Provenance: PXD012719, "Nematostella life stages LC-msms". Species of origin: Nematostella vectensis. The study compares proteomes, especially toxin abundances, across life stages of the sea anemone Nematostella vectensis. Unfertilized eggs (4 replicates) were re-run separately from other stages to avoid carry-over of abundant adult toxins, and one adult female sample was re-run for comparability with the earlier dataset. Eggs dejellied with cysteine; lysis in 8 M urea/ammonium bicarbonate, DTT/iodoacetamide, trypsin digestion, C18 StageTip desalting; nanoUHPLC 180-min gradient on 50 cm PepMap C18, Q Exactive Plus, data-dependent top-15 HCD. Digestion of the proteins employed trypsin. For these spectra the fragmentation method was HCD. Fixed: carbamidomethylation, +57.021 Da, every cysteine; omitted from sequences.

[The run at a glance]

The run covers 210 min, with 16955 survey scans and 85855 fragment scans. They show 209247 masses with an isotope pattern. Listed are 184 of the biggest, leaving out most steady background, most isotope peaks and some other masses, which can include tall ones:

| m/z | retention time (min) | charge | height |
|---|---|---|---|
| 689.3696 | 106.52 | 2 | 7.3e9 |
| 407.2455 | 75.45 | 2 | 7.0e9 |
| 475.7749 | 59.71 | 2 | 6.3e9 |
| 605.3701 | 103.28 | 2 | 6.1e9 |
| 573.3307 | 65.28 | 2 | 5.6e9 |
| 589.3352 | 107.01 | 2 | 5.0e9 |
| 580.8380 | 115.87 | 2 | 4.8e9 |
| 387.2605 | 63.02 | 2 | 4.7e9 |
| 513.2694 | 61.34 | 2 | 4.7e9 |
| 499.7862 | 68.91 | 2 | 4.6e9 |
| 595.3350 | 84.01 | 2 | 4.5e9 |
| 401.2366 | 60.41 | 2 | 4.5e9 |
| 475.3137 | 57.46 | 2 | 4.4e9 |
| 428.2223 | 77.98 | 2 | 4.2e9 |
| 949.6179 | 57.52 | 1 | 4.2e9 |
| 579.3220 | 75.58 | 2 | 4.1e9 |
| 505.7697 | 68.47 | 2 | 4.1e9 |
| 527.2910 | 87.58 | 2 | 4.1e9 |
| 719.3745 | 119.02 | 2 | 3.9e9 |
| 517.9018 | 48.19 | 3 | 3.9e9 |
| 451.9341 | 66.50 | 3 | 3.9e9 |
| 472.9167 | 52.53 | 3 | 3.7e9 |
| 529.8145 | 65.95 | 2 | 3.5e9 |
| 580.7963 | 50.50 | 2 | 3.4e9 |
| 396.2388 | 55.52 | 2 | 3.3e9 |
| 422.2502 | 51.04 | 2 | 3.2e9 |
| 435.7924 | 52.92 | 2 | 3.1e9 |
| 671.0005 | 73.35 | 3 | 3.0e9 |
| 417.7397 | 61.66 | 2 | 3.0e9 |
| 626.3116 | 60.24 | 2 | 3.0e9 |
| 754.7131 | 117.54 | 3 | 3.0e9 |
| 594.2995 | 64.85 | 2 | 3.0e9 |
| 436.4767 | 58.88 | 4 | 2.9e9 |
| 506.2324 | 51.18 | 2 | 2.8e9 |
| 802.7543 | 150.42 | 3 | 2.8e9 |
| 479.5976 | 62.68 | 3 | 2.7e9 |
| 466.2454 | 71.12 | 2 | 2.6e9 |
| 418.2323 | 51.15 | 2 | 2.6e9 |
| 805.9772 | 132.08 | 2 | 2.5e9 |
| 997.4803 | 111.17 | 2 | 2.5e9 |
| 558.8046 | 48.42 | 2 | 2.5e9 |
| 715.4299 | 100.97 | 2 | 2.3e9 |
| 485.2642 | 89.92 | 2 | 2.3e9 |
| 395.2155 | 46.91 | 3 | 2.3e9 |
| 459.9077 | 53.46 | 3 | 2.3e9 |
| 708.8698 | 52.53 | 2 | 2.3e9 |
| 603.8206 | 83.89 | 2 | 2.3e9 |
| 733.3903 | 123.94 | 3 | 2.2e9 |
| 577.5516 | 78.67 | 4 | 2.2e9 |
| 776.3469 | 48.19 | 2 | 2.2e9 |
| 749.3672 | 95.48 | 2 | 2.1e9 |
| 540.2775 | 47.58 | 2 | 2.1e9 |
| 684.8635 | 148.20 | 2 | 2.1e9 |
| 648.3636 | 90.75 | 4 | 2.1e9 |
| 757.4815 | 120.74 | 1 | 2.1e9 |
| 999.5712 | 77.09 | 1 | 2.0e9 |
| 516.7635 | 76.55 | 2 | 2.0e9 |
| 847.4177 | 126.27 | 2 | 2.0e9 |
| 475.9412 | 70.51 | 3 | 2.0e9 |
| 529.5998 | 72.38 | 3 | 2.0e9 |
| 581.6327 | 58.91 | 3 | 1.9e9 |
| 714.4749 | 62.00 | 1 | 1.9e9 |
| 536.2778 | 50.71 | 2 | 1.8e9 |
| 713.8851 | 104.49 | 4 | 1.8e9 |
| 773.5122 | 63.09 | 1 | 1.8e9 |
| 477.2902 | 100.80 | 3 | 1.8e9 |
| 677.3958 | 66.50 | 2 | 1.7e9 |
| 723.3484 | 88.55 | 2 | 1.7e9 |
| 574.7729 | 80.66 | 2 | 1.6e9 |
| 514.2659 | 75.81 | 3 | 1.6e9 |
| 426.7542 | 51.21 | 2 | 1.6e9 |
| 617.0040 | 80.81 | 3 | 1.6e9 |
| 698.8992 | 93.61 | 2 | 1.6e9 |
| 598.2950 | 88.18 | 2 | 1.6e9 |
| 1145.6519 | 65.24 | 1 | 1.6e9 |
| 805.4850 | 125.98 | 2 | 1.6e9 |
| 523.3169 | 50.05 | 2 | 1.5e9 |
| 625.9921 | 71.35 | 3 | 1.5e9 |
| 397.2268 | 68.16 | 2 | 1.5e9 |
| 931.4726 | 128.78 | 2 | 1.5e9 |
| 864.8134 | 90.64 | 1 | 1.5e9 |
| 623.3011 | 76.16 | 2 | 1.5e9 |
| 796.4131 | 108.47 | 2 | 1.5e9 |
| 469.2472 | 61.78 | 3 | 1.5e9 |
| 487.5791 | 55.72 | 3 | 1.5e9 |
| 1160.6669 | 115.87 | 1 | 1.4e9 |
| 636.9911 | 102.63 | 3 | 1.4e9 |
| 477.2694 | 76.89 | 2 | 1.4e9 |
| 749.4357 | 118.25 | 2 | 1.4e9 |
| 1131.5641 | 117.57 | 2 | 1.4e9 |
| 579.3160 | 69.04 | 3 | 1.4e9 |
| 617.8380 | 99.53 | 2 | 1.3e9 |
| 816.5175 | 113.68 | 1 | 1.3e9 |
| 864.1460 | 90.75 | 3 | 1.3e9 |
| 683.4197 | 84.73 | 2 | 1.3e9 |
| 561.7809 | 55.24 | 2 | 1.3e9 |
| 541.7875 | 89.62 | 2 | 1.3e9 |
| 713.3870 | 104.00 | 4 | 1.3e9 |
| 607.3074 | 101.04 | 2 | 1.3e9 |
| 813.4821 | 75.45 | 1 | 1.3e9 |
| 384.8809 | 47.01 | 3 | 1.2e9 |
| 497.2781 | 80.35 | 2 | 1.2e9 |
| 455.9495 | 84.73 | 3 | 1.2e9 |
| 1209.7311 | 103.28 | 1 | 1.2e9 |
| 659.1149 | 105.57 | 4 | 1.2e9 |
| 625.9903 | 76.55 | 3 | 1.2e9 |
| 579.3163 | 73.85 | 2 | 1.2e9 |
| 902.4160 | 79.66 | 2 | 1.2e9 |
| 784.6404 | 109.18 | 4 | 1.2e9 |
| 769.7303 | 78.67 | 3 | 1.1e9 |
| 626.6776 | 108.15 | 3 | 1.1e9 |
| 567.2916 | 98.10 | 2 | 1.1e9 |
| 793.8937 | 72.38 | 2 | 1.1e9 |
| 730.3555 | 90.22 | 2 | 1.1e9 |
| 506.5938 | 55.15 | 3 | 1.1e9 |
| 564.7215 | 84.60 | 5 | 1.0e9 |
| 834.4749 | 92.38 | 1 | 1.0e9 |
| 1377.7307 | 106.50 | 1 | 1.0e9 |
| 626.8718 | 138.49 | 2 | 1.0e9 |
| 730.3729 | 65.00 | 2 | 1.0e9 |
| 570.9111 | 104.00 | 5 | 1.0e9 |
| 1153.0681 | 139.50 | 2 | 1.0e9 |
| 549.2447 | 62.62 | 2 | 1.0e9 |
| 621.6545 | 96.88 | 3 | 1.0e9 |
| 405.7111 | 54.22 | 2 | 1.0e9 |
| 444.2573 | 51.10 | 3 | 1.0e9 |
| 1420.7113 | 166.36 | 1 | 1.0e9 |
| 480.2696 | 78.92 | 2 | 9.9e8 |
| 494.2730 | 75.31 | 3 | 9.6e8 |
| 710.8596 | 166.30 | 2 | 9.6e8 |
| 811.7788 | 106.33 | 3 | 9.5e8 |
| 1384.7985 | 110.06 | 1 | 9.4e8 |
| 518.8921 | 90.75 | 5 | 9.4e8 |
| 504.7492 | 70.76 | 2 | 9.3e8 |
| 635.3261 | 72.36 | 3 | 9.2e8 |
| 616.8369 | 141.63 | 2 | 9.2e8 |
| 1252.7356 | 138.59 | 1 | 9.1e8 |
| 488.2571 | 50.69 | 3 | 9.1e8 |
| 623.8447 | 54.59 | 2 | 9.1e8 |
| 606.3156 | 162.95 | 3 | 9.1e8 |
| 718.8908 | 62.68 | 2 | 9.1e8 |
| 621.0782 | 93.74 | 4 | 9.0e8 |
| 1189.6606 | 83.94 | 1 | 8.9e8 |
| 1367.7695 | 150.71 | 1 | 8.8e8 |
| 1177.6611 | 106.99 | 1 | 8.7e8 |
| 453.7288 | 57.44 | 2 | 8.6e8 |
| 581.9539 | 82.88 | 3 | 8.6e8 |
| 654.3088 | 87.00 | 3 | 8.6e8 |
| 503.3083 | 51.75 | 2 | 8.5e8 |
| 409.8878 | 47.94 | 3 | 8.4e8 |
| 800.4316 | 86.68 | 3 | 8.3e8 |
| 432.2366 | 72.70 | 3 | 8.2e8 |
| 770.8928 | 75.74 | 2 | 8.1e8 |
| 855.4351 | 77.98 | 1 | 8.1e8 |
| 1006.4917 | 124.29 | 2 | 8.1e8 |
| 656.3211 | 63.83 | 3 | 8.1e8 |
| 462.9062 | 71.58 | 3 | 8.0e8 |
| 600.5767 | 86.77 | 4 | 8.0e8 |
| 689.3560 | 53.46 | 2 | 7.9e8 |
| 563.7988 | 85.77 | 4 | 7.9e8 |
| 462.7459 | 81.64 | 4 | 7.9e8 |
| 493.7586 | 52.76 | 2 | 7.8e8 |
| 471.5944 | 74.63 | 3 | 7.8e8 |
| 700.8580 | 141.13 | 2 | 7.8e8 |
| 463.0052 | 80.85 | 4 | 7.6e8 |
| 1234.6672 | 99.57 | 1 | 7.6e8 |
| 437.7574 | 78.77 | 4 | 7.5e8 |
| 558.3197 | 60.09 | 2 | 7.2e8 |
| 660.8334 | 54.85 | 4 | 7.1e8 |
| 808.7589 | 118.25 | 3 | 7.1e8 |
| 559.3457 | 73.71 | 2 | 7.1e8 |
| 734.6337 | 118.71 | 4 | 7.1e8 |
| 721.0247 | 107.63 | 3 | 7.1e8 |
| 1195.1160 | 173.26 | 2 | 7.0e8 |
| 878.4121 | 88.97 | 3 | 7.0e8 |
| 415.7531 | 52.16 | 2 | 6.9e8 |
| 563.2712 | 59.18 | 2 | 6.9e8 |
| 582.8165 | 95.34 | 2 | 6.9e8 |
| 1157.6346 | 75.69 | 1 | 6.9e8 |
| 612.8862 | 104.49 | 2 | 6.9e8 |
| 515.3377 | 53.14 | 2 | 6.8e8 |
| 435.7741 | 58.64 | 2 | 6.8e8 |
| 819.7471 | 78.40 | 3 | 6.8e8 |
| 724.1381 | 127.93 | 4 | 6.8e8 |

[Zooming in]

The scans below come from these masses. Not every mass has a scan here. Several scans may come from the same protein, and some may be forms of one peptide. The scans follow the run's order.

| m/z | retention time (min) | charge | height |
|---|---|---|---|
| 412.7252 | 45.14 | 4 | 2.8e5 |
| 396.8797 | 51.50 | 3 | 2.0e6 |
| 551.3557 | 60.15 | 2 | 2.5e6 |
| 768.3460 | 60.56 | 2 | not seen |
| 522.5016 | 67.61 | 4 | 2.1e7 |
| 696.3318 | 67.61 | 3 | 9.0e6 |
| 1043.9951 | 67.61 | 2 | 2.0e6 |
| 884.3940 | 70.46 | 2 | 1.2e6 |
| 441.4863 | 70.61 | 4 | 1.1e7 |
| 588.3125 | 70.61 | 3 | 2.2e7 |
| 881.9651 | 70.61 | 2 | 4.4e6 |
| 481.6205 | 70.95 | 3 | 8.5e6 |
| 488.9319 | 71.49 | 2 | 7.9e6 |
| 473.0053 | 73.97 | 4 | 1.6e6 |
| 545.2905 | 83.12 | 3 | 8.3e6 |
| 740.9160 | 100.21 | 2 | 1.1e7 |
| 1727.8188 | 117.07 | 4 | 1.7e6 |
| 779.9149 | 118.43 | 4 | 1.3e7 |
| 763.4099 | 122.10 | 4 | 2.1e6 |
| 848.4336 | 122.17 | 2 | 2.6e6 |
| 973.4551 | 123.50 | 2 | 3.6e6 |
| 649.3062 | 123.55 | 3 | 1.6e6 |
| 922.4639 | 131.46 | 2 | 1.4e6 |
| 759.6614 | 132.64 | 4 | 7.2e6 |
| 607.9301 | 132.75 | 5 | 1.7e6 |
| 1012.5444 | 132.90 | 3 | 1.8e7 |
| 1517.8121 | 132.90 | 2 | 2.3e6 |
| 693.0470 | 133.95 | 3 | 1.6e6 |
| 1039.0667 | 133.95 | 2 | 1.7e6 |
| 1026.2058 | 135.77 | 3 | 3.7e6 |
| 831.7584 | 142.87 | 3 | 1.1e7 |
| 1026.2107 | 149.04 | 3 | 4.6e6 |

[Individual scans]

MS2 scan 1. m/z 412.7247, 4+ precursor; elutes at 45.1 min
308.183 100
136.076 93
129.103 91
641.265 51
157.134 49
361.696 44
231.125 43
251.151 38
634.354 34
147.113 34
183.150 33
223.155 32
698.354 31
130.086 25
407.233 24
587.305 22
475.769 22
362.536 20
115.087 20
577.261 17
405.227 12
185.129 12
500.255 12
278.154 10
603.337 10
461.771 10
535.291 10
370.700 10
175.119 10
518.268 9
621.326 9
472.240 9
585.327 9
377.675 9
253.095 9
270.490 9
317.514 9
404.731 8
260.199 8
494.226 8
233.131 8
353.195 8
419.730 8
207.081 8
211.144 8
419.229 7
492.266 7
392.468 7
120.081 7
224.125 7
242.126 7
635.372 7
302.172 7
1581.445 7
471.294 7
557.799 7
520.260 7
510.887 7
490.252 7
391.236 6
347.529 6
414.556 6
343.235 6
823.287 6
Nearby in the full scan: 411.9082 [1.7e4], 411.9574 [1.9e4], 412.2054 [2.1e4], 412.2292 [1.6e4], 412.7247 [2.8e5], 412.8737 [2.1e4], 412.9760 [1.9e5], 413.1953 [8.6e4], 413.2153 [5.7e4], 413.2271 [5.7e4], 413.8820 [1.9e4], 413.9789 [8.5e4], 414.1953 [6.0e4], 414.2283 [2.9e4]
Candidate sequences: {"HLSHKHPLYQM[Oxidation]LK": "99%"}
Assignments:
129.103,y1-18
130.086,y1-17
136.076,Y immonium
147.113,y1
223.155,a2
251.151,b2
260.199,y2
302.172,b5(2+)
317.514,b8(3+)
343.235,y3-64
353.195,internal SHK
361.696,b6-18(2+)
370.700,b6(2+)
407.233,y3
414.556,b10(3+)
419.229,b7(2+)
419.730,b7(2+)+i
471.294,y4-64
475.769,b8(2+)
490.252,internal SHKH
518.268,y4-17
535.291,y4
585.327,b5-18
603.337,b5
621.326,b10(2+)
634.354,y5-64
698.354,y5

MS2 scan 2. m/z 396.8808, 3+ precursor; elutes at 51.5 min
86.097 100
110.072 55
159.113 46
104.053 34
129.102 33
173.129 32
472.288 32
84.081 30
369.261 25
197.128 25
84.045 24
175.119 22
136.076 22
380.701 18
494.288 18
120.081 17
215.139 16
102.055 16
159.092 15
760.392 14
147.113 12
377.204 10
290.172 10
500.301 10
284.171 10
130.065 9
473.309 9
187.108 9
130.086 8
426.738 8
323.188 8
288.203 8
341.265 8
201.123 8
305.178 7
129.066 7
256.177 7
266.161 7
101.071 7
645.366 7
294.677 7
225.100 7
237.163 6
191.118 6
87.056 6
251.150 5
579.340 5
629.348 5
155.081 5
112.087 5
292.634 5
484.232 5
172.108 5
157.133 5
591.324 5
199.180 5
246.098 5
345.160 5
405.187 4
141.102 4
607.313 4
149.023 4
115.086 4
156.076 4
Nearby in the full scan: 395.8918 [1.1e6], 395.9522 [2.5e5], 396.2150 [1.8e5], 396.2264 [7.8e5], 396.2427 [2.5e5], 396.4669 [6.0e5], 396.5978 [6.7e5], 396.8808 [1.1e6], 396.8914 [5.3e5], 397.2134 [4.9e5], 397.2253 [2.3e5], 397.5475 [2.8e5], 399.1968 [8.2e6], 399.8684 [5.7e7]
Candidate sequences: {"EISVDGN[Deamidated]GKIR": "70%", "other": "30%"}
Assignments:
84.045,E-18 immonium
84.081,K-17 immonium
86.097,L/I immonium
102.055,a1
112.087,R-17 immonium
175.119,y1
215.139,a2
237.163,y4(2+)
288.203,y2
294.677,y5(2+)
323.188,y6(2+)
380.701,y7(2+)
645.366,y6
760.392,y7

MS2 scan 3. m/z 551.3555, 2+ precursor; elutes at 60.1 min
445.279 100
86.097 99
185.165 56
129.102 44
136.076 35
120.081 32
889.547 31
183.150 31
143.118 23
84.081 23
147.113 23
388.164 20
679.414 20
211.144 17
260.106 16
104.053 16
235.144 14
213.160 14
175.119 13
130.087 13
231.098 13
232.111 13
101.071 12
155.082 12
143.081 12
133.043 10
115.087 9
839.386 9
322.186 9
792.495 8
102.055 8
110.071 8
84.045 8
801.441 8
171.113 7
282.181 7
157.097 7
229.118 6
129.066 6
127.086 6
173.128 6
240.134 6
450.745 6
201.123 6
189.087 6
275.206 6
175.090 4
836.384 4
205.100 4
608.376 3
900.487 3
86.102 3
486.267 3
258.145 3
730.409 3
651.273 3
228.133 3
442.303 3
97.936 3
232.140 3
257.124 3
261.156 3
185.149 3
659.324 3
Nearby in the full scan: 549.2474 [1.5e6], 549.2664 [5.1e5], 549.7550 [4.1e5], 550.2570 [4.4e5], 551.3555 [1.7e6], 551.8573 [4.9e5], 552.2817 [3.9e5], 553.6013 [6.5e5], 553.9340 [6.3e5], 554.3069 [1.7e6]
Candidate sequences: {"LVPLAYGIKK": "99%"}
Assignments:
84.081,K-17 immonium
86.097,L/I immonium
129.102,y1-18
130.087,y1-17
136.076,Y immonium
143.118,internal GI-28
147.113,y1
171.113,internal GI
183.150,internal PL-28
185.165,a2
211.144,internal PL
213.160,b2
275.206,y2
282.181,internal PLA
445.279,y8(2+)
608.376,y5
679.414,y6
792.495,y7
889.547,y8

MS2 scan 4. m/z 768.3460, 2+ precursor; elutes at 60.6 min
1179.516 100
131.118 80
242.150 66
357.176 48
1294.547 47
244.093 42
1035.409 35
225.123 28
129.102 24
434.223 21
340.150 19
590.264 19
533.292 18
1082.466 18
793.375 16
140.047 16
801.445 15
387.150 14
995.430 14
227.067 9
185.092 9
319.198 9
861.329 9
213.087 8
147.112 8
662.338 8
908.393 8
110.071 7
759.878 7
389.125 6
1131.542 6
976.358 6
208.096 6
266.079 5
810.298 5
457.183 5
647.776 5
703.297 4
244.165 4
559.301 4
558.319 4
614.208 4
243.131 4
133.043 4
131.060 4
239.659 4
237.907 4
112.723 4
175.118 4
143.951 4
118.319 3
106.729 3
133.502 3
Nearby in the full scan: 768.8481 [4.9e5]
Candidate sequences: {"LQDPSSDMEVDTAK": "99%"}
Assignments:
129.102,y1-18
147.112,y1
185.092,internal PS
213.087,internal DP
225.123,b2-17
242.150,b2
244.093,internal QD
319.198,y3
340.150,b3-17
357.176,b3
387.150,internal DPSS
434.223,y4
533.292,y5
590.264,y11(2+)
647.776,y12(2+)
662.338,y6
703.297,y13-17(2+)
793.375,y7
908.393,y8
995.430,y9
1082.466,y10
1179.516,y11
1294.547,y12

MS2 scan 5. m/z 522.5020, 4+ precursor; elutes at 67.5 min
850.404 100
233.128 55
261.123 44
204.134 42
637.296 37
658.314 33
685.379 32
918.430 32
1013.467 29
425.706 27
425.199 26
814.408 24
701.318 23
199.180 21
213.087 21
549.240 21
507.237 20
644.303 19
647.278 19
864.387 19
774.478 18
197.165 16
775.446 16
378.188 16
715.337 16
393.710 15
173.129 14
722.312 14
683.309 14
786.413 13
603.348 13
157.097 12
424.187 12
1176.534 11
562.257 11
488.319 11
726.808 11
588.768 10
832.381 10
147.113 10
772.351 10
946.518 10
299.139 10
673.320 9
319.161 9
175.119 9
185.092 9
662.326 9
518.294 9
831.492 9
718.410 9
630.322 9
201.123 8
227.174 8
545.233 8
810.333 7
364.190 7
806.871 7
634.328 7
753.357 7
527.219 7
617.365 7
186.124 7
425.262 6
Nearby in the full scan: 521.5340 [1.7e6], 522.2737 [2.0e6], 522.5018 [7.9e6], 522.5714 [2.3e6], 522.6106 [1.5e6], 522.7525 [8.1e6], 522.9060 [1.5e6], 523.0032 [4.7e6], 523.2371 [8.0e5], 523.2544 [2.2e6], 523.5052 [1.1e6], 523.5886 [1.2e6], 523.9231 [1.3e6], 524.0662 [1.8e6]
Candidate sequences: {"GVDDRGTLPYYPYRDDGK": "99%"}
Assignments:
147.113,y1
157.097,b2
186.124,y2-18
204.134,y2
319.161,y3
424.187,internal PYY
425.199,y10(3+)
425.706,y7(2+)
507.237,y8(2+)
588.768,y9(2+)
637.296,y10(2+)
644.303,y16(3+)
647.278,internal PYRDD
683.309,b7-18
701.318,b7
753.357,y6
786.413,a8
814.408,b8
850.404,y7
1013.467,y8
1176.534,y9

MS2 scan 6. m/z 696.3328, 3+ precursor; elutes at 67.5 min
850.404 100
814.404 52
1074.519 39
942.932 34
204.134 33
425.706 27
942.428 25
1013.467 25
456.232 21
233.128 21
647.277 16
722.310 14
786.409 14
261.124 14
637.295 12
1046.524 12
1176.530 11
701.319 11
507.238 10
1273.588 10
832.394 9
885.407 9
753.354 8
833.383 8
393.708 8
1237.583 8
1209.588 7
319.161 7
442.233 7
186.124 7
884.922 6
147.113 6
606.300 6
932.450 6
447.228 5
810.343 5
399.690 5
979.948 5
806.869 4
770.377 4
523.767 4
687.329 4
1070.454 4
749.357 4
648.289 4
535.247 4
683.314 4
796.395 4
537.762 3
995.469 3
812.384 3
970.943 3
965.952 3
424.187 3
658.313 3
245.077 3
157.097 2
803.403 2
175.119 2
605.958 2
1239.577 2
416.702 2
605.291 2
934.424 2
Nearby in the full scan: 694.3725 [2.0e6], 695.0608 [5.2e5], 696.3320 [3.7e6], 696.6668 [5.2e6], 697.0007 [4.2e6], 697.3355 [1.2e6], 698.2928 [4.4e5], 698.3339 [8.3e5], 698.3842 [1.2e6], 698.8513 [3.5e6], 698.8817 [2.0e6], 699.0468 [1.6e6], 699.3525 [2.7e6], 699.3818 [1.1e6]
The same neutral mass as scan 5, at another charge and at about the same time. Recurring here: that scan's y3, y6, y7, y7(2+), y8, y8(2+), y9 and y10(2+).
Candidate sequences: {"GVDDRGTLPYYPYRDDGK": "99%"}
Assignments:
147.113,y1
157.097,b2
186.124,y2-18
204.134,y2
233.128,internal PY-28
261.124,internal PY
319.161,y3
416.702,y7-18(2+)
424.187,internal PYY
425.706,y7(2+)
447.228,b9-18(2+)
456.232,b9(2+)
507.238,y8(2+)
537.762,b10(2+)
605.958,y15(3+)
637.295,y10(2+)
647.277,internal PYRDD
683.314,b7-18
701.319,b7
749.357,b13(2+)
753.354,y6
786.409,a8
796.395,b8-18
814.404,b8
832.394,y7-18
833.383,y7-17
850.404,y7
884.922,b15(2+)
942.428,b16(2+)
942.932,b16(2+)+i
965.952,y16(2+)
970.943,b17(2+)
1013.467,y8
1046.524,a10
1074.519,b10
1176.530,y9
1209.588,a11
1237.583,b11
1273.588,y10

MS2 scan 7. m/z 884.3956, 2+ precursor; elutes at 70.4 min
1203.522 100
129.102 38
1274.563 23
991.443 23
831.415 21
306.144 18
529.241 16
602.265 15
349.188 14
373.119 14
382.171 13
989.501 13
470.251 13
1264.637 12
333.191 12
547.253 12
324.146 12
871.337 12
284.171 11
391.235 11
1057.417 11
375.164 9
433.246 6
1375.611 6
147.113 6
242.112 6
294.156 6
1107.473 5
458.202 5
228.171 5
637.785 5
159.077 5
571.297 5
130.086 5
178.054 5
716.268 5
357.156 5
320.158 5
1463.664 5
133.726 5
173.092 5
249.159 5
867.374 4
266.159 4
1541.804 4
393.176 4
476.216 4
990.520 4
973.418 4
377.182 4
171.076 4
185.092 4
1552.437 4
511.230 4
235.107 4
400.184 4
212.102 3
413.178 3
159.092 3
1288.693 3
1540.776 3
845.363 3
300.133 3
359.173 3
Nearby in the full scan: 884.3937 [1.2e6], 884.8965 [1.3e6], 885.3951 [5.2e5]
Candidate sequences: {"TGFSTAPDCPYTHWK": "99%"}
Assignments:
129.102,y1-18
130.086,y1-17
147.113,y1
159.077,b2
159.092,W immonium
173.092,internal TA
235.107,internal FS
306.144,b3
324.146,internal HW
333.191,y2
373.119,internal PDC
375.164,b4-18
393.176,b4
470.251,y3
476.216,b5-18
547.253,b6-18
571.297,y4
602.265,y9(2+)
637.785,y10(2+)
831.415,y6
991.443,y7
1203.522,y9
1274.563,y10
1375.611,y11

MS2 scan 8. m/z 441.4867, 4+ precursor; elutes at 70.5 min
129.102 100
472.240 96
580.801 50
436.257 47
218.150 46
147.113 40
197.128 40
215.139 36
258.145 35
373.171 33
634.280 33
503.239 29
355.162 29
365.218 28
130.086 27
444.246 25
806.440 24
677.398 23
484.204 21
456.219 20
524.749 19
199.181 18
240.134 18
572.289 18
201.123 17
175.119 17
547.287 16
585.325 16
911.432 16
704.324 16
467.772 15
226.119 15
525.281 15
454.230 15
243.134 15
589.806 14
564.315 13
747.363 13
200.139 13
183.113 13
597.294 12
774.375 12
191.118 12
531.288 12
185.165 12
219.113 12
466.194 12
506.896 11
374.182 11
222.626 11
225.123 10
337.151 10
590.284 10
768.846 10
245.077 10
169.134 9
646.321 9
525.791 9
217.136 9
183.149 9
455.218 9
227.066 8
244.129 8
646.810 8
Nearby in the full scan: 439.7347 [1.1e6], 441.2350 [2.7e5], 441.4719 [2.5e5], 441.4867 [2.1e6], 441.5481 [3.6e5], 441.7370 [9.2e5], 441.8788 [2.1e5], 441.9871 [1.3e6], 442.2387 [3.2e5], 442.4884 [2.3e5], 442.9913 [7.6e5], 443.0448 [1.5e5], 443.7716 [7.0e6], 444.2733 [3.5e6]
Candidate sequences: {"KEDVLEDKELQAFAK": "99%"}
Assignments:
129.102,y1-18
130.086,y1-17
147.113,y1
183.113,y3(2+)
191.118,internal AF-28
200.139,y2-18
201.123,y2-17
215.139,internal LE-28
218.150,y2
219.113,internal AF
225.123,internal LE-18
227.066,internal ED-18
240.134,b2-18
243.134,internal LE
244.129,internal DK
245.077,internal ED
258.145,b2
355.162,b3-18
365.218,y3
373.171,b3
436.257,y4
444.246,a4
454.230,b4-18
455.218,b4-17
467.772,y8(2+)
472.240,b4
525.281,y9(2+)
547.287,y5-17
564.315,y5
580.801,y10-18(2+)
585.325,b5
589.806,y10(2+)
677.398,y6
806.440,y7

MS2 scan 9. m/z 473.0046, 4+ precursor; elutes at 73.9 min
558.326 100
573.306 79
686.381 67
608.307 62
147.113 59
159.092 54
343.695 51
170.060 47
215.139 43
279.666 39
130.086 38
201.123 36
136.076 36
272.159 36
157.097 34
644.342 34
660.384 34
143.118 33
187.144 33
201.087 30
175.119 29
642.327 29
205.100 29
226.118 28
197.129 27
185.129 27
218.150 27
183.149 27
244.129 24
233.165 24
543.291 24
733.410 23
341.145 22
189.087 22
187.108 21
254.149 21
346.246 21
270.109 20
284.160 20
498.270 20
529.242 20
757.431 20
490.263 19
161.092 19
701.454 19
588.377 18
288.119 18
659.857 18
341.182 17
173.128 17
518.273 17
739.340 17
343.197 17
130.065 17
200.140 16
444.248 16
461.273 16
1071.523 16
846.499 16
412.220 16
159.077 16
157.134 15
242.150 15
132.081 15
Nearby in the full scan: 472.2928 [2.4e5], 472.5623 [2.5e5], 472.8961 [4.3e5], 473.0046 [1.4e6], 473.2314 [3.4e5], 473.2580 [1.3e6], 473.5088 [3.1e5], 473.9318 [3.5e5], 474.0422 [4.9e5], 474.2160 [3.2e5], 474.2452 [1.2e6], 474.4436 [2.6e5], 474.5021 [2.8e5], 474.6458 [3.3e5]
Candidate sequences: {"DKWLKPDGMLFPDKAK": "99%"}
Assignments:
130.086,y1-17
147.113,y1
159.092,W immonium
200.140,y2-18
201.123,y2-17
218.150,y2
226.118,b2-18
244.129,b2
270.109,internal PDG
279.666,y5(2+)
341.182,internal KPD
346.246,y3
412.220,internal PDKA
444.248,y4-17
461.273,y4
543.291,b4
558.326,y5
1071.523,b9

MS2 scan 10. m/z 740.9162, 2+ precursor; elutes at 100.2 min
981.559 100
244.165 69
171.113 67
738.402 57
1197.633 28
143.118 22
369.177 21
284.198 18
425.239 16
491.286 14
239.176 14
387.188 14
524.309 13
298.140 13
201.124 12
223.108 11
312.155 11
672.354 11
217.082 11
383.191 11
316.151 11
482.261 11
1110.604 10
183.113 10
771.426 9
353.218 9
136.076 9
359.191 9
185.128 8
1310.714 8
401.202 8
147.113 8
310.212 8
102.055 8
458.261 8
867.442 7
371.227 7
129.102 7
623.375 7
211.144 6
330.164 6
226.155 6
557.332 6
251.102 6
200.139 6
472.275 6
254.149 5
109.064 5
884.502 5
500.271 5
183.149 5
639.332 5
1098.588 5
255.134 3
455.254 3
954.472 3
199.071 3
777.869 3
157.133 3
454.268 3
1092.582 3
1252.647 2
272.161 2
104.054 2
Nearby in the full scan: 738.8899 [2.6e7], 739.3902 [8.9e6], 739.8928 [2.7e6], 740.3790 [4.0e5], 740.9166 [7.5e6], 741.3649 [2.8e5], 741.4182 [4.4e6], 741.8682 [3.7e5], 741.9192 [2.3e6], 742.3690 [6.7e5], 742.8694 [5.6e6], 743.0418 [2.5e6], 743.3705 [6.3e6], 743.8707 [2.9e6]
Candidate sequences: {"VALSEPLVDVVDPK": "99%"}
Assignments:
102.055,E immonium
129.102,y1-18
143.118,a2
147.113,y1
157.133,internal AL-28
171.113,b2
183.113,internal LS-18
183.149,internal PL-28
185.128,internal AL
199.071,internal SE-18
201.124,internal LS
211.144,internal PL
217.082,internal SE
226.155,y2-18
244.165,y2
254.149,internal ALS-18
272.161,internal ALS
284.198,b3
310.212,internal PLV
312.155,internal VDP
330.164,internal LSE
353.218,b4-18
359.191,y3
371.227,b4
401.202,internal ALSE
425.239,internal PLVD
458.261,y4
472.275,a5
482.261,b5-18
491.286,y9(2+)
500.271,b5
524.309,internal PLVDV
557.332,y5
623.375,internal PLVDVV
672.354,y6
771.426,y7
884.502,y8
981.559,y9
1092.582,y10-18
1110.604,y10
1197.633,y11
1310.714,y12

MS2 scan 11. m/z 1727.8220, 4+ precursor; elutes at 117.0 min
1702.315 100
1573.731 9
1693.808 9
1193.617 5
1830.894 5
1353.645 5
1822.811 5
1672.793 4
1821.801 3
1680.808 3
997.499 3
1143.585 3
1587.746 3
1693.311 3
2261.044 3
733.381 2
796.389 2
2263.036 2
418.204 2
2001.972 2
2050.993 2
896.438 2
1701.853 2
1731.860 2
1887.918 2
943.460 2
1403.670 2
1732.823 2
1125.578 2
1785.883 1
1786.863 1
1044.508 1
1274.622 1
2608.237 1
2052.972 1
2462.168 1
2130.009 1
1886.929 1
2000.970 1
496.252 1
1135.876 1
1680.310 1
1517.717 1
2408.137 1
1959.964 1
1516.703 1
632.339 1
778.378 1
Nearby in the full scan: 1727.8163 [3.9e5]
Candidate sequences: no reliable match

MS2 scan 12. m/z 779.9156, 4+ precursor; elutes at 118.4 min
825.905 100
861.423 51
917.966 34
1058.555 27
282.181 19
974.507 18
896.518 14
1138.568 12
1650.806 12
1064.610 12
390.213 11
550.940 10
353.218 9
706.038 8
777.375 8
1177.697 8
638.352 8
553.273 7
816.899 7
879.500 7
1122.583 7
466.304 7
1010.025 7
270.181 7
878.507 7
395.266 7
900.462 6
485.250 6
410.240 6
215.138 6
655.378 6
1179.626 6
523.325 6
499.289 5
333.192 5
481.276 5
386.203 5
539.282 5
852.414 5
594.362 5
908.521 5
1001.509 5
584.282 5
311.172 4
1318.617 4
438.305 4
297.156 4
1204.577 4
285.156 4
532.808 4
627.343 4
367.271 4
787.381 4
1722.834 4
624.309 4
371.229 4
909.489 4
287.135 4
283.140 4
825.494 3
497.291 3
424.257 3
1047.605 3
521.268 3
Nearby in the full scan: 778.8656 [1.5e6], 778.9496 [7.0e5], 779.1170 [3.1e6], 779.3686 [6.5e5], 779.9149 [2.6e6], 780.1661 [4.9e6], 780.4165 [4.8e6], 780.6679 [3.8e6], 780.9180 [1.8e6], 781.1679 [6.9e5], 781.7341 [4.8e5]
Candidate sequences: none found

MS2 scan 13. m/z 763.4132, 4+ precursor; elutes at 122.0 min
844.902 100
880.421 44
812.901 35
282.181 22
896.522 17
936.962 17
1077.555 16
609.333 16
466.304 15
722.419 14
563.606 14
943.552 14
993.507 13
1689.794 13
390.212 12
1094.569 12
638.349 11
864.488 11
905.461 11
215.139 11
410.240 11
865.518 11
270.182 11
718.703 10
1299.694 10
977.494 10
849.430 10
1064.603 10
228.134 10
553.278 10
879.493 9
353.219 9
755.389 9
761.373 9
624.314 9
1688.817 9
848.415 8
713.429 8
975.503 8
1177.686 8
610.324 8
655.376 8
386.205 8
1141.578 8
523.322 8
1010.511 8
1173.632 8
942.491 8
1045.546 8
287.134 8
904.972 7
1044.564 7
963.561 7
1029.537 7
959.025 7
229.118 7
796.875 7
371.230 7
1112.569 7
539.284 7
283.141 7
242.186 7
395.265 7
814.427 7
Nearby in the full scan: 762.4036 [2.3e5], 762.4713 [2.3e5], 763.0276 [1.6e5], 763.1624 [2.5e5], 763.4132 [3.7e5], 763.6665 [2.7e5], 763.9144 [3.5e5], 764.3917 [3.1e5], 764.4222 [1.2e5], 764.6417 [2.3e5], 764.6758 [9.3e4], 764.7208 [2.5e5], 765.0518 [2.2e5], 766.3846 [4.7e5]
Candidate sequences: {"GVLTANVLGAPALLAPGQFM[Oxidation]HTLHAYGWK as its M+1 isotope": "80%", "GVLTANVLGAPALLAP[Oxidation]GQFMHTLHAYGWK as its M+1 isotope": "10%"}
Assignments (first sequence):
215.139,internal LT
242.186,a3
270.182,b3
282.181,internal PAL
283.141,internal PGQ
287.134,internal TAN
353.219,b4-18
371.230,b4
386.205,internal TANV
390.212,y3
395.265,internal PALL
466.304,internal PALLA
539.284,b6-17
553.278,y4
563.606,y14(3+)
624.314,y5
638.349,b7-17
655.376,b7
718.703,y19(3+)
761.373,y6
812.901,y14-64(2+)
844.902,y14(2+)
879.493,b10-17
880.421,y15(2+)
896.522,b10
936.962,y16(2+)
975.503,y8
993.507,y17(2+)
1029.537,b21-17(2+)
1045.546,y19-64(2+)
1064.603,b12
1077.555,y19(2+)
1112.569,y9
1141.578,y21(2+)
1177.686,b13
1688.817,y14

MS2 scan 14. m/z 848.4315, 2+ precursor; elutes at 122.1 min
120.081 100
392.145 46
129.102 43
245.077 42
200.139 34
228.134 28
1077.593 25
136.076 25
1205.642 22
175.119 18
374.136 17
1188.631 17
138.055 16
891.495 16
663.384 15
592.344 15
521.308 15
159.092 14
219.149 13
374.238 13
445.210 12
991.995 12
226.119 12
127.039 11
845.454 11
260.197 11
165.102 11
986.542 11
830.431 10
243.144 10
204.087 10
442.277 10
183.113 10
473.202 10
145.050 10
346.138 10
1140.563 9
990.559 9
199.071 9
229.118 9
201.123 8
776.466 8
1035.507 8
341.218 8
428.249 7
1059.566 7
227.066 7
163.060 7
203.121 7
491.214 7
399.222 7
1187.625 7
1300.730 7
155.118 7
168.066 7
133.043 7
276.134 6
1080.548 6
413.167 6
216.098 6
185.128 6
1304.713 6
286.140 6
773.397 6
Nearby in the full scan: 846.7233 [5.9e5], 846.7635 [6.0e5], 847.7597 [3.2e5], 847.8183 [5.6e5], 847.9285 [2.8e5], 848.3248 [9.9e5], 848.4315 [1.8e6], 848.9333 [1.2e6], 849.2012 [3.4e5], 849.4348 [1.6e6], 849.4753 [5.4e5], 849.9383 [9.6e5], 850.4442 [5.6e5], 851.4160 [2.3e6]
Candidate sequences: {"EDFVQSVDIAAFNKI": "99%"}
Assignments:
120.081,F immonium
185.128,internal IA
200.139,internal VQ-28
201.123,internal DI-28
216.098,internal QS
227.066,b2-18
228.134,internal VQ
229.118,internal DI
243.144,internal NK
245.077,b2
260.197,y2
374.136,b3-18
374.238,y3
392.145,b3
399.222,internal VDIA
473.202,b4-18
491.214,b4
521.308,y4
592.344,y5
663.384,y6
776.466,y7
891.495,y8
990.559,y9
1077.593,y10
1188.631,y11-17
1205.642,y11
1304.713,y12

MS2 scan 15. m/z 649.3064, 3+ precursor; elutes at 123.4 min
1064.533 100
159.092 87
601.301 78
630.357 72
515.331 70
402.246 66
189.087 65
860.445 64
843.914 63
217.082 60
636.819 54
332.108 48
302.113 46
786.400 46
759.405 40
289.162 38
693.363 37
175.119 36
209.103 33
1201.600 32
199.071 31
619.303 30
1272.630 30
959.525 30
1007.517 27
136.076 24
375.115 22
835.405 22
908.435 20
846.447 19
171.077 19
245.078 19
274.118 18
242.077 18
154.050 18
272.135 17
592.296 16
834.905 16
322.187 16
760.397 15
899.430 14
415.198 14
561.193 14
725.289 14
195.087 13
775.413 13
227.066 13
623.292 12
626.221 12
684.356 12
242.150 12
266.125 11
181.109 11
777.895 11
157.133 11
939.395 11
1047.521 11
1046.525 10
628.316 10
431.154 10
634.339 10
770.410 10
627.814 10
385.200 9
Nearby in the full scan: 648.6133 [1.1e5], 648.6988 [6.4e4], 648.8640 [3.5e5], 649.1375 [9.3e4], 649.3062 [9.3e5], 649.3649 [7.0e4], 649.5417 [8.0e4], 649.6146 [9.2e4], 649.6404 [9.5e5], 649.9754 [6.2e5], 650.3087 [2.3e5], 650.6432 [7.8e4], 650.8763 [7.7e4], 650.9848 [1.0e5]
Candidate sequences: {"[Carbamyl]-SEDWIAHGFTEDLINR": "85%", "other": "15%"}
Assignments:
159.092,W immonium
175.119,y1
181.109,internal AH-28
195.087,internal HG
209.103,internal AH
217.082,internal ED-28
227.066,internal ED-18
242.077,b2-18
245.078,internal ED
266.125,internal AHG
272.135,y2-17
274.118,internal DW-28
289.162,y2
302.113,internal DW
322.187,internal IAH
375.115,b3
402.246,y3
415.198,internal DWI
431.154,internal EDW
515.331,y4
561.193,b4
592.296,y10-18(2+)
601.301,y10(2+)
627.814,y11-18(2+)
628.316,y11-18(2+)+i
630.357,y5
636.819,y11(2+)
684.356,y12-18(2+)
693.363,y12(2+)
759.405,y6
777.895,y13-17(2+)
786.400,y13(2+)
834.905,y14-18(2+)
835.405,y14-17(2+)
843.914,y14(2+)
860.445,y7
899.430,y15-18(2+)
908.435,y15(2+)
939.395,b8
1007.517,y8
1046.525,y9-18
1047.521,y9-18+i
1064.533,y9
1201.600,y10
1272.630,y11

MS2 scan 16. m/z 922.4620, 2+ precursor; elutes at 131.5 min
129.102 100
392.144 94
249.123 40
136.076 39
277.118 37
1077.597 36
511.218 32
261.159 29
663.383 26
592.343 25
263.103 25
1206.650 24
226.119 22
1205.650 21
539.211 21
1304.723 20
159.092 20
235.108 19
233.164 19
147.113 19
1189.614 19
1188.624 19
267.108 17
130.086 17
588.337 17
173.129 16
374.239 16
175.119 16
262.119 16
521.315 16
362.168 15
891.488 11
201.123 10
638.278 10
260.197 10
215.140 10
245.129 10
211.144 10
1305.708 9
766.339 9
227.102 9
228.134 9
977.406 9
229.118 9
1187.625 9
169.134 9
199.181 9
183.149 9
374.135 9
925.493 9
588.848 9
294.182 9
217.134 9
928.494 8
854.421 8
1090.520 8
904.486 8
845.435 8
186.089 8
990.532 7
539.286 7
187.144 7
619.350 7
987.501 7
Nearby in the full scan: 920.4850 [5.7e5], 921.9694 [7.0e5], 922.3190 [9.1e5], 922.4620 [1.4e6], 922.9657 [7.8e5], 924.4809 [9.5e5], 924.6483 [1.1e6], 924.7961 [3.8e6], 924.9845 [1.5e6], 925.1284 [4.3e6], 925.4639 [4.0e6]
Candidate sequences: {"FEDFVQSVDIAAFNKI as its M+1 isotope": "90%"}
Assignments:
249.123,a2
260.197,y2
277.118,b2
362.168,internal DFV
374.135,b3-18
374.239,y3
392.144,b3
511.218,a4
521.315,y4
539.211,b4
592.343,y5
638.278,b5
663.383,y6
766.339,b6
891.488,y8
1077.597,y10
1187.625,y11-18
1188.624,y11-17
1205.650,y11
1206.650,y11+i
1304.723,y12

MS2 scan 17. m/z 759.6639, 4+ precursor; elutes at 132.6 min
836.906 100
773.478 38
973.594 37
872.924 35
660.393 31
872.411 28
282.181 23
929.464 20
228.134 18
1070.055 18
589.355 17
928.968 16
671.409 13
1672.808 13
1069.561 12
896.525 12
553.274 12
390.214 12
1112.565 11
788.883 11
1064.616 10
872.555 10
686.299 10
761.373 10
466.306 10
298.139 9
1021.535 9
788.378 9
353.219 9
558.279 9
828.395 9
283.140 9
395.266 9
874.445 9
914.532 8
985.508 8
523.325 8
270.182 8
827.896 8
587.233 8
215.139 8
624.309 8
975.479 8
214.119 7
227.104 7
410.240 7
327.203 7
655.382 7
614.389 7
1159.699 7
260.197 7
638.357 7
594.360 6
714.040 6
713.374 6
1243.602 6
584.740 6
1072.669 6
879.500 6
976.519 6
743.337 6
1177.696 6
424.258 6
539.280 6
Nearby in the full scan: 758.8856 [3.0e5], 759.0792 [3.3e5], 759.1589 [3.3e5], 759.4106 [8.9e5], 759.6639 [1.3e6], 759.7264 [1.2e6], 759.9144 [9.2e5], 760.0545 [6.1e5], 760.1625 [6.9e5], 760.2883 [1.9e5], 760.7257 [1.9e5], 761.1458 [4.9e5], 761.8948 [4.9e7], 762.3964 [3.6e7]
Candidate sequences: {"GVLTANVLGAPALLAPGQFMHTLHAYGWK as its M+2 isotope": "99%"}
Assignments:
214.119,internal NV
215.139,internal LT
270.182,b3
282.181,internal PAL
283.140,internal PGQ
327.203,internal NVL
353.219,b4-18
390.214,y3
395.266,internal PALL
424.258,b5-18
466.306,internal PALLA
539.280,b6-17
553.274,y4
558.279,y14(3+)
624.309,y5
638.357,b7-17
655.382,b7
713.374,y19(3+)
761.373,y6
788.378,y13(2+)
788.883,y13(2+)+i
827.896,y14-18(2+)
828.395,y14-17(2+)
836.906,y14(2+)
872.411,y15(2+)
874.445,y7
879.500,b10-17
896.525,b10
928.968,y16(2+)
929.464,y16(2+)+i
976.519,y17-18(2+)
985.508,y17(2+)
1021.535,b21-17(2+)
1064.616,b12
1069.561,y19(2+)
1070.055,y19(2+)+i
1112.565,y9
1159.699,b13-18
1177.696,b13
1243.602,y10
1672.808,y14

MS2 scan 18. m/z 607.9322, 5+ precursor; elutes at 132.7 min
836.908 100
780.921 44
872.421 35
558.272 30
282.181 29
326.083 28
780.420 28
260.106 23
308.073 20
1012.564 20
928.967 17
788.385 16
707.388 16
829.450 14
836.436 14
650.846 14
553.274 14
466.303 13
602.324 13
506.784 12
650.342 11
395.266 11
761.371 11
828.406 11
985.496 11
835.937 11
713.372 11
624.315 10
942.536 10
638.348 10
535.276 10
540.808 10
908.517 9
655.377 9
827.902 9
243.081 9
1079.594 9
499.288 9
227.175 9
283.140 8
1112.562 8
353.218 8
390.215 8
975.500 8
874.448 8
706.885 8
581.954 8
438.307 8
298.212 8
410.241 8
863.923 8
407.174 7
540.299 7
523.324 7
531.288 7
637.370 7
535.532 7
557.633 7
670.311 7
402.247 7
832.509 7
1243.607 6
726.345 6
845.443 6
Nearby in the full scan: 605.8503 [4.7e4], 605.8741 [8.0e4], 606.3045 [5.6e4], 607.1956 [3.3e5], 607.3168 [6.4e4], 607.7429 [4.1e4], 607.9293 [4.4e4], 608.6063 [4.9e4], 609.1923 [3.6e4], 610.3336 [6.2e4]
Candidate sequences: {"GVLTANVLGAPALLAPGQFMHTLHAYGWK as its M+2 isotope": "99%"}
Assignments:
227.175,internal LL
282.181,internal PAL
283.140,internal PGQ
298.212,internal ALL
353.218,b4-18
390.215,y3
395.266,internal PALL
407.174,internal QFM
466.303,internal PALLA
553.274,y4
558.272,y14(3+)
581.954,y15(3+)
624.315,y5
637.370,b7-18
638.348,b7-17
655.377,b7
713.372,y19(3+)
761.371,y6
788.385,y13(2+)
827.902,y14-18(2+)
828.406,y14-17(2+)
836.908,y14(2+)
863.923,y15-17(2+)
872.421,y15(2+)
874.448,y7
928.967,y16(2+)
975.500,y8
985.496,y17(2+)
1112.562,y9
1243.607,y10

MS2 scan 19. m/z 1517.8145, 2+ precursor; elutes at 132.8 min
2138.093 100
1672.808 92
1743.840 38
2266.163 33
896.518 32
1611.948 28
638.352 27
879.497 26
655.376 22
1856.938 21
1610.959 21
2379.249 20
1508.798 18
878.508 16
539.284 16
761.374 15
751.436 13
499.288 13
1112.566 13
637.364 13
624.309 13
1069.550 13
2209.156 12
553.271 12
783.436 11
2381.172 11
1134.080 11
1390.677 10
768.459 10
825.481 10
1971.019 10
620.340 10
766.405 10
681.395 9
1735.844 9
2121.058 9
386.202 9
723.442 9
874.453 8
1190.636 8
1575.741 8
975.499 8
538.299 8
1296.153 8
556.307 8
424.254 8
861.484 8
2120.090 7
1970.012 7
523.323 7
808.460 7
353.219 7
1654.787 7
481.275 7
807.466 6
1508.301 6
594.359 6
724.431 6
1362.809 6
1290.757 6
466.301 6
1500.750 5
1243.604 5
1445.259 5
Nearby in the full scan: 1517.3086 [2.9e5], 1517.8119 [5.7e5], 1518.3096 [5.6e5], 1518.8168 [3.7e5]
Candidate sequences: {"GVLTANVLGAPALLAPGQFMHTLHAYGWK as its M+1 isotope": "99%"}
Assignments:
353.219,b4-18
386.202,internal TANV
424.254,b5-18
466.301,internal PALLA
538.299,b6-18
539.284,b6-17
553.271,y4
556.307,b6
624.309,y5
637.364,b7-18
638.352,b7-17
655.376,b7
751.436,b8-17
761.374,y6
768.459,b8
807.466,b9-18
808.460,b9-17
825.481,b9
874.453,y7
878.508,b10-18
879.497,b10-17
896.518,b10
975.499,y8
1069.550,y19(2+)
1112.566,y9
1243.604,y10
1290.757,b14
1390.677,y11
1508.301,p-18(2+)
1508.798,p-17(2+)
1575.741,y13
1654.787,y14-18
1672.808,y14
1743.840,y15
1856.938,y16
1970.012,y17
1971.019,y17+i
2120.090,y19-18
2121.058,y19-17
2138.093,y19
2209.156,y20
2266.163,y21
2379.249,y22

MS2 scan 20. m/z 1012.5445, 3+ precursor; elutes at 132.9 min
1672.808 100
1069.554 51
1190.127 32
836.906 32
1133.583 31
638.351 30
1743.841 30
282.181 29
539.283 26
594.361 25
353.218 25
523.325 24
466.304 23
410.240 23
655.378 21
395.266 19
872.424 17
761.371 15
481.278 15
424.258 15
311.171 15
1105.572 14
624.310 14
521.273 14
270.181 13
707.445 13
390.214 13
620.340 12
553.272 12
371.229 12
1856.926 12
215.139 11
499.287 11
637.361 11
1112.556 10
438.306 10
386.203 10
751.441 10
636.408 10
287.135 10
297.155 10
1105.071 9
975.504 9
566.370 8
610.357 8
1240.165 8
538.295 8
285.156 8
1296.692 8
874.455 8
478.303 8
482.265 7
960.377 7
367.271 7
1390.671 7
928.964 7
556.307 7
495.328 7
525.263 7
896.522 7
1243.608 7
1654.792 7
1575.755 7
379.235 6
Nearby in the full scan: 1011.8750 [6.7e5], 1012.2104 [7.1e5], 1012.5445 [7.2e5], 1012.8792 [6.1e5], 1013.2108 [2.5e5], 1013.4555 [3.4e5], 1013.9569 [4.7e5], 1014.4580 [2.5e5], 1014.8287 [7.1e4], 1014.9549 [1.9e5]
Candidate sequences: {"GVLTANVLGAPALLAPGQFMHTLHAYGWK as its M+2 isotope": "99%"}
Assignments:
215.139,internal LT
270.181,b3
282.181,internal PAL
285.156,internal ANV
287.135,internal TAN
297.155,internal GAPA
353.218,b4-18
371.229,b4
386.203,internal TANV
390.214,y3
395.266,internal PALL
424.258,b5-18
466.304,internal PALLA
538.295,b6-18
539.283,b6-17
553.272,y4
556.307,b6
624.310,y5
637.361,b7-18
638.351,b7-17
655.378,b7
751.441,b8-17
761.371,y6
836.906,y14(2+)
872.424,y15(2+)
874.455,y7
896.522,b10
928.964,y16(2+)
975.504,y8
1069.554,y19(2+)
1105.071,y20(2+)
1105.572,y20(2+)+i
1112.556,y9
1133.583,y21(2+)
1190.127,y22(2+)
1243.608,y10
1296.692,y24(2+)
1390.671,y11
1575.755,y13
1654.792,y14-18
1672.808,y14
1743.841,y15
1856.926,y16

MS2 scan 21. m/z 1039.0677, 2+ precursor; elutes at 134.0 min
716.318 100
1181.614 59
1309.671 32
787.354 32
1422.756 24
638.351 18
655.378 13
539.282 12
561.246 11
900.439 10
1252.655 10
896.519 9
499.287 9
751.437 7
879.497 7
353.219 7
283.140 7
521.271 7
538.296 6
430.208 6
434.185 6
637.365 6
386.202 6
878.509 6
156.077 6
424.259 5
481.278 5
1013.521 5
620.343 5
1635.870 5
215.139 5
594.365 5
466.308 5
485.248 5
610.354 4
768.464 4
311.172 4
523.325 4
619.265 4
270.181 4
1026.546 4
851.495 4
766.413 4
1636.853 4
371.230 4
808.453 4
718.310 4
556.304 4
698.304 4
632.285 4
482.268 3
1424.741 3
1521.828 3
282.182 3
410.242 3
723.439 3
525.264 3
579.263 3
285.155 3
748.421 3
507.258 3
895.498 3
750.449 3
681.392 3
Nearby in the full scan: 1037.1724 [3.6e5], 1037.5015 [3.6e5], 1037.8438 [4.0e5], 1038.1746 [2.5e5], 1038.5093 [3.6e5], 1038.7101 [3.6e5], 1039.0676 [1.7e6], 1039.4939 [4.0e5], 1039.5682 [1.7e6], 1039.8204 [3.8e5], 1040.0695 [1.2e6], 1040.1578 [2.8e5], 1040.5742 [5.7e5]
Candidate sequences: {"GVLTANVLGAPALLAPGQFMH": "99%"}
Assignments:
156.077,y1
215.139,internal LT
270.181,b3
282.182,internal PAL
283.140,internal PGQ
285.155,internal ANV
353.219,b4-18
371.230,b4
386.202,internal TANV
424.259,b5-18
430.208,internal PGQF
434.185,y3
538.296,b6-18
539.282,b6-17
556.304,b6
561.246,internal PGQFM
619.265,y5
637.365,b7-18
638.351,b7-17
655.378,b7
716.318,y6
750.449,b8-18
751.437,b8-17
768.464,b8
787.354,y7
808.453,b9-17
878.509,b10-18
879.497,b10-17
896.519,b10
900.439,y8
1013.521,y9
1181.614,y11
1252.655,y12
1309.671,y13
1422.756,y14
1521.828,y15
1635.870,y16

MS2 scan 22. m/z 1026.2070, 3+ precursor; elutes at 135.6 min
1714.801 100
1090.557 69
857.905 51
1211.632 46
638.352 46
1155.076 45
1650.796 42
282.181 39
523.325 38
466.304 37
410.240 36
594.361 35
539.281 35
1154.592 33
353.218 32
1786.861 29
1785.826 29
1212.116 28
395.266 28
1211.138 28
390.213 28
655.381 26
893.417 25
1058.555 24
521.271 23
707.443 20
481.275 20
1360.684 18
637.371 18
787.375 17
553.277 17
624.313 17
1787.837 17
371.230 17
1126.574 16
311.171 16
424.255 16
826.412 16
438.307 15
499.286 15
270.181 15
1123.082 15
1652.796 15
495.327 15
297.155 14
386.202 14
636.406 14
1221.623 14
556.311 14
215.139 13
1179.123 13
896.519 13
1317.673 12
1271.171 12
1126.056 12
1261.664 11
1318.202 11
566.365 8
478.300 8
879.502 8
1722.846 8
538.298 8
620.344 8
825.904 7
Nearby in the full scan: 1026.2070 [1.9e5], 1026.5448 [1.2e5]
Candidate sequences: {"GVLTANVLGAPALLAPGQFM[Oxidation]HTLYAYGWK as its M+1 isotope": "95%"}
Assignments:
215.139,internal LT
270.181,b3
282.181,internal PAL
297.155,internal GAPA
353.218,b4-18
371.230,b4
386.202,internal TANV
390.213,y3
395.266,internal PALL
424.255,b5-18
466.304,internal PALLA
538.298,b6-18
539.281,b6-17
553.277,y4
556.311,b6
624.313,y5
637.371,b7-18
638.352,b7-17
655.381,b7
787.375,y6
825.904,y14-64(2+)
826.412,y14-64(2+)+i
857.905,y14(2+)
879.502,b10-17
893.417,y15(2+)
896.519,b10
1058.555,y19-64(2+)
1090.557,y19(2+)
1126.056,y20(2+)
1154.592,y21(2+)
1179.123,y22-64(2+)
1211.138,y22(2+)
1211.632,y22(2+)+i
1317.673,y24(2+)
1650.796,y14-64
1714.801,y14
1785.826,y15

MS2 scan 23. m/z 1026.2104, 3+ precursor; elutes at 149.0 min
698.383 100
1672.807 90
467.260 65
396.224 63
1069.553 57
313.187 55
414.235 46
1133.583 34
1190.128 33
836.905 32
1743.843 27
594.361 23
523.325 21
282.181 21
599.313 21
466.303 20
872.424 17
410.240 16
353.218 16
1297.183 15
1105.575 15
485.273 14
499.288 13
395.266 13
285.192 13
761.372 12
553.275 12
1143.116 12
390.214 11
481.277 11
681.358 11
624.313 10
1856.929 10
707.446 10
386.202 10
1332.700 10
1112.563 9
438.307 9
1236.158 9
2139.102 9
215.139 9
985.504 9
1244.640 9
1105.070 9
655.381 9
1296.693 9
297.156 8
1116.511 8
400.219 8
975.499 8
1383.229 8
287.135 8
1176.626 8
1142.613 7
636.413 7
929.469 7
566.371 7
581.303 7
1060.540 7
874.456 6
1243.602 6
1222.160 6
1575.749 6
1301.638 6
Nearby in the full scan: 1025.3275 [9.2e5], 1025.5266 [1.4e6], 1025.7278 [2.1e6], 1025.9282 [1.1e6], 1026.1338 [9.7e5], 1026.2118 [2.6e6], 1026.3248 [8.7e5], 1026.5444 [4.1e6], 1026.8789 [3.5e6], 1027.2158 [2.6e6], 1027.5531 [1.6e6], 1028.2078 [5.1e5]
Candidate sequences: {"[Carbamyl]-GVLTANVLGAPALLAPGQFMHTLHAYGWK": "90%"}
Assignments:
215.139,internal LT
282.181,internal PAL
285.192,a3
287.135,internal TAN
297.156,internal GAPA
313.187,b3
353.218,internal APAL
386.202,internal TANV
390.214,y3
395.266,internal PALL
396.224,b4-18
400.219,internal LTAN
414.235,b4
466.303,internal PALLA
467.260,b5-18
485.273,b5
553.275,y4
581.303,b6-18
599.313,b6
624.313,y5
681.358,b7-17
698.383,b7
761.372,y6
836.905,y14(2+)
872.424,y15(2+)
874.456,y7
975.499,y8
985.504,y17(2+)
1060.540,y19-18(2+)
1069.553,y19(2+)
1105.070,y20(2+)
1105.575,y20(2+)+i
1112.563,y9
1133.583,y21(2+)
1190.128,y22(2+)
1243.602,y10
1575.749,y13
1672.807,y14
1743.843,y15
1856.929,y16

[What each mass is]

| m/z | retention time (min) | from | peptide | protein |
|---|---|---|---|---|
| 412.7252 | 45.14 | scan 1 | HLSHKHPLYQM[Oxidation]LK | Lipoxygenase domain-containing protein (A7RVF3) |
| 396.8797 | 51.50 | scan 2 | EISVDGN[Deamidated]GKIR (uncertain) | Lipoxygenase domain-containing protein (A7RVF3), if the peptide is right |
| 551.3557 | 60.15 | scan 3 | LVPLAYGIKK | Translation elongation factor EF1B beta/delta subunit guanine nucleotide exchange domain-containing protein (A8DVB0) |
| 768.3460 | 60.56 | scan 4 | LQDPSSDMEVDTAK | type I protein arginine methyltransferase (A7RLI7) |
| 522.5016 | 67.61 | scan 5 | GVDDRGTLPYYPYRDDGK | Lipoxygenase domain-containing protein (A7RVF3) |
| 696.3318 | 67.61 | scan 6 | GVDDRGTLPYYPYRDDGK | Lipoxygenase domain-containing protein (A7RVF3) |
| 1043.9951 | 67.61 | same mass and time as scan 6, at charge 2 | GVDDRGTLPYYPYRDDGK | Lipoxygenase domain-containing protein (A7RVF3) |
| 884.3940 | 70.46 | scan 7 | TGFSTAPDCPYTHWK | type I protein arginine methyltransferase (A7RLI7) |
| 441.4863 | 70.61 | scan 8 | KEDVLEDKELQAFAK | Lipoxygenase domain-containing protein (A7RVF3) |
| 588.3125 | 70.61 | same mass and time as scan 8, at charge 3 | KEDVLEDKELQAFAK | Lipoxygenase domain-containing protein (A7RVF3) |
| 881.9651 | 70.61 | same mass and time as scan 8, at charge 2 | KEDVLEDKELQAFAK | Lipoxygenase domain-containing protein (A7RVF3) |
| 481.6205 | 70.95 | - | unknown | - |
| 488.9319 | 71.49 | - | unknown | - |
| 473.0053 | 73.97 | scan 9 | DKWLKPDGMLFPDKAK | type I protein arginine methyltransferase (A7RLI7) |
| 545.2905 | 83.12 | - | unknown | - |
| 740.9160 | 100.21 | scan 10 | VALSEPLVDVVDPK | type I protein arginine methyltransferase (A7RLI7) |
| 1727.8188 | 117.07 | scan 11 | unknown | - |
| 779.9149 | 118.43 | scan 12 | unknown | - |
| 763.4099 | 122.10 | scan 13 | GVLTANVLGAPALLAPGQFM[Oxidation]HTLHAYGWK as its M+1 isotope (site uncertain) | a variant or close relative of Lipoxygenase domain-containing protein (A7RVF3) |
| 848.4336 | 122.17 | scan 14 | EDFVQSVDIAAFNKI | Translation elongation factor EF1B beta/delta subunit guanine nucleotide exchange domain-containing protein (A8DVB0) |
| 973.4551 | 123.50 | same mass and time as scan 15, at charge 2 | [Carbamyl]-SEDWIAHGFTEDLINR | Lipoxygenase domain-containing protein (A7RVF3) |
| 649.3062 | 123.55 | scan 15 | [Carbamyl]-SEDWIAHGFTEDLINR | Lipoxygenase domain-containing protein (A7RVF3) |
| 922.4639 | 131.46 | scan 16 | FEDFVQSVDIAAFNKI as its M+1 isotope | Translation elongation factor EF1B beta/delta subunit guanine nucleotide exchange domain-containing protein (A8DVB0) |
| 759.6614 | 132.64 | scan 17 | GVLTANVLGAPALLAPGQFMHTLHAYGWK as its M+2 isotope | a variant or close relative of Lipoxygenase domain-containing protein (A7RVF3) |
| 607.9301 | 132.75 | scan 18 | GVLTANVLGAPALLAPGQFMHTLHAYGWK as its M+2 isotope | a variant or close relative of Lipoxygenase domain-containing protein (A7RVF3) |
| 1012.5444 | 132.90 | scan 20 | GVLTANVLGAPALLAPGQFMHTLHAYGWK as its M+2 isotope | a variant or close relative of Lipoxygenase domain-containing protein (A7RVF3) |
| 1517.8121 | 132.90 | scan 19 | GVLTANVLGAPALLAPGQFMHTLHAYGWK as its M+1 isotope | a variant or close relative of Lipoxygenase domain-containing protein (A7RVF3) |
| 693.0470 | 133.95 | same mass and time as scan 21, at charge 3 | GVLTANVLGAPALLAPGQFMH | Lipoxygenase domain-containing protein (A7RVF3) |
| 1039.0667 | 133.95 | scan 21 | GVLTANVLGAPALLAPGQFMH | Lipoxygenase domain-containing protein (A7RVF3) |
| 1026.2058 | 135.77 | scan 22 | GVLTANVLGAPALLAPGQFM[Oxidation]HTLYAYGWK as its M+1 isotope | Lipoxygenase domain-containing protein (A7RVF3) |
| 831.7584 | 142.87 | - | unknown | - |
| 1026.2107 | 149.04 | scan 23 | [Carbamyl]-GVLTANVLGAPALLAPGQFMHTLHAYGWK | a variant or close relative of Lipoxygenase domain-containing protein (A7RVF3) |

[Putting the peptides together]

- Scans 1, 5, 6, 8, 13, 15, 17, 18, 19, 20, 21, 22 and 23: 7 peptides of Lipoxygenase domain-containing protein (NEMVEDRAFT_v1g202723, A7RVF3) or of its close relatives. Scan 2 may belong here too.
- Scans 3, 14 and 16: 3 peptides of Translation elongation factor EF1B beta/delta subunit guanine nucleotide exchange domain-containing protein (NEMVEDRAFT_v1g155941, A8DVB0). These scans cover residues 42-51 and 75-90 of its 90 residues.
- Scans 4, 7, 9 and 10: 4 peptides of type I protein arginine methyltransferase (NEMVEDRAFT_v1g179399, A7RLI7). These scans cover residues 10-23, 191-206, 239-252 and 308-322 of its 380 residues.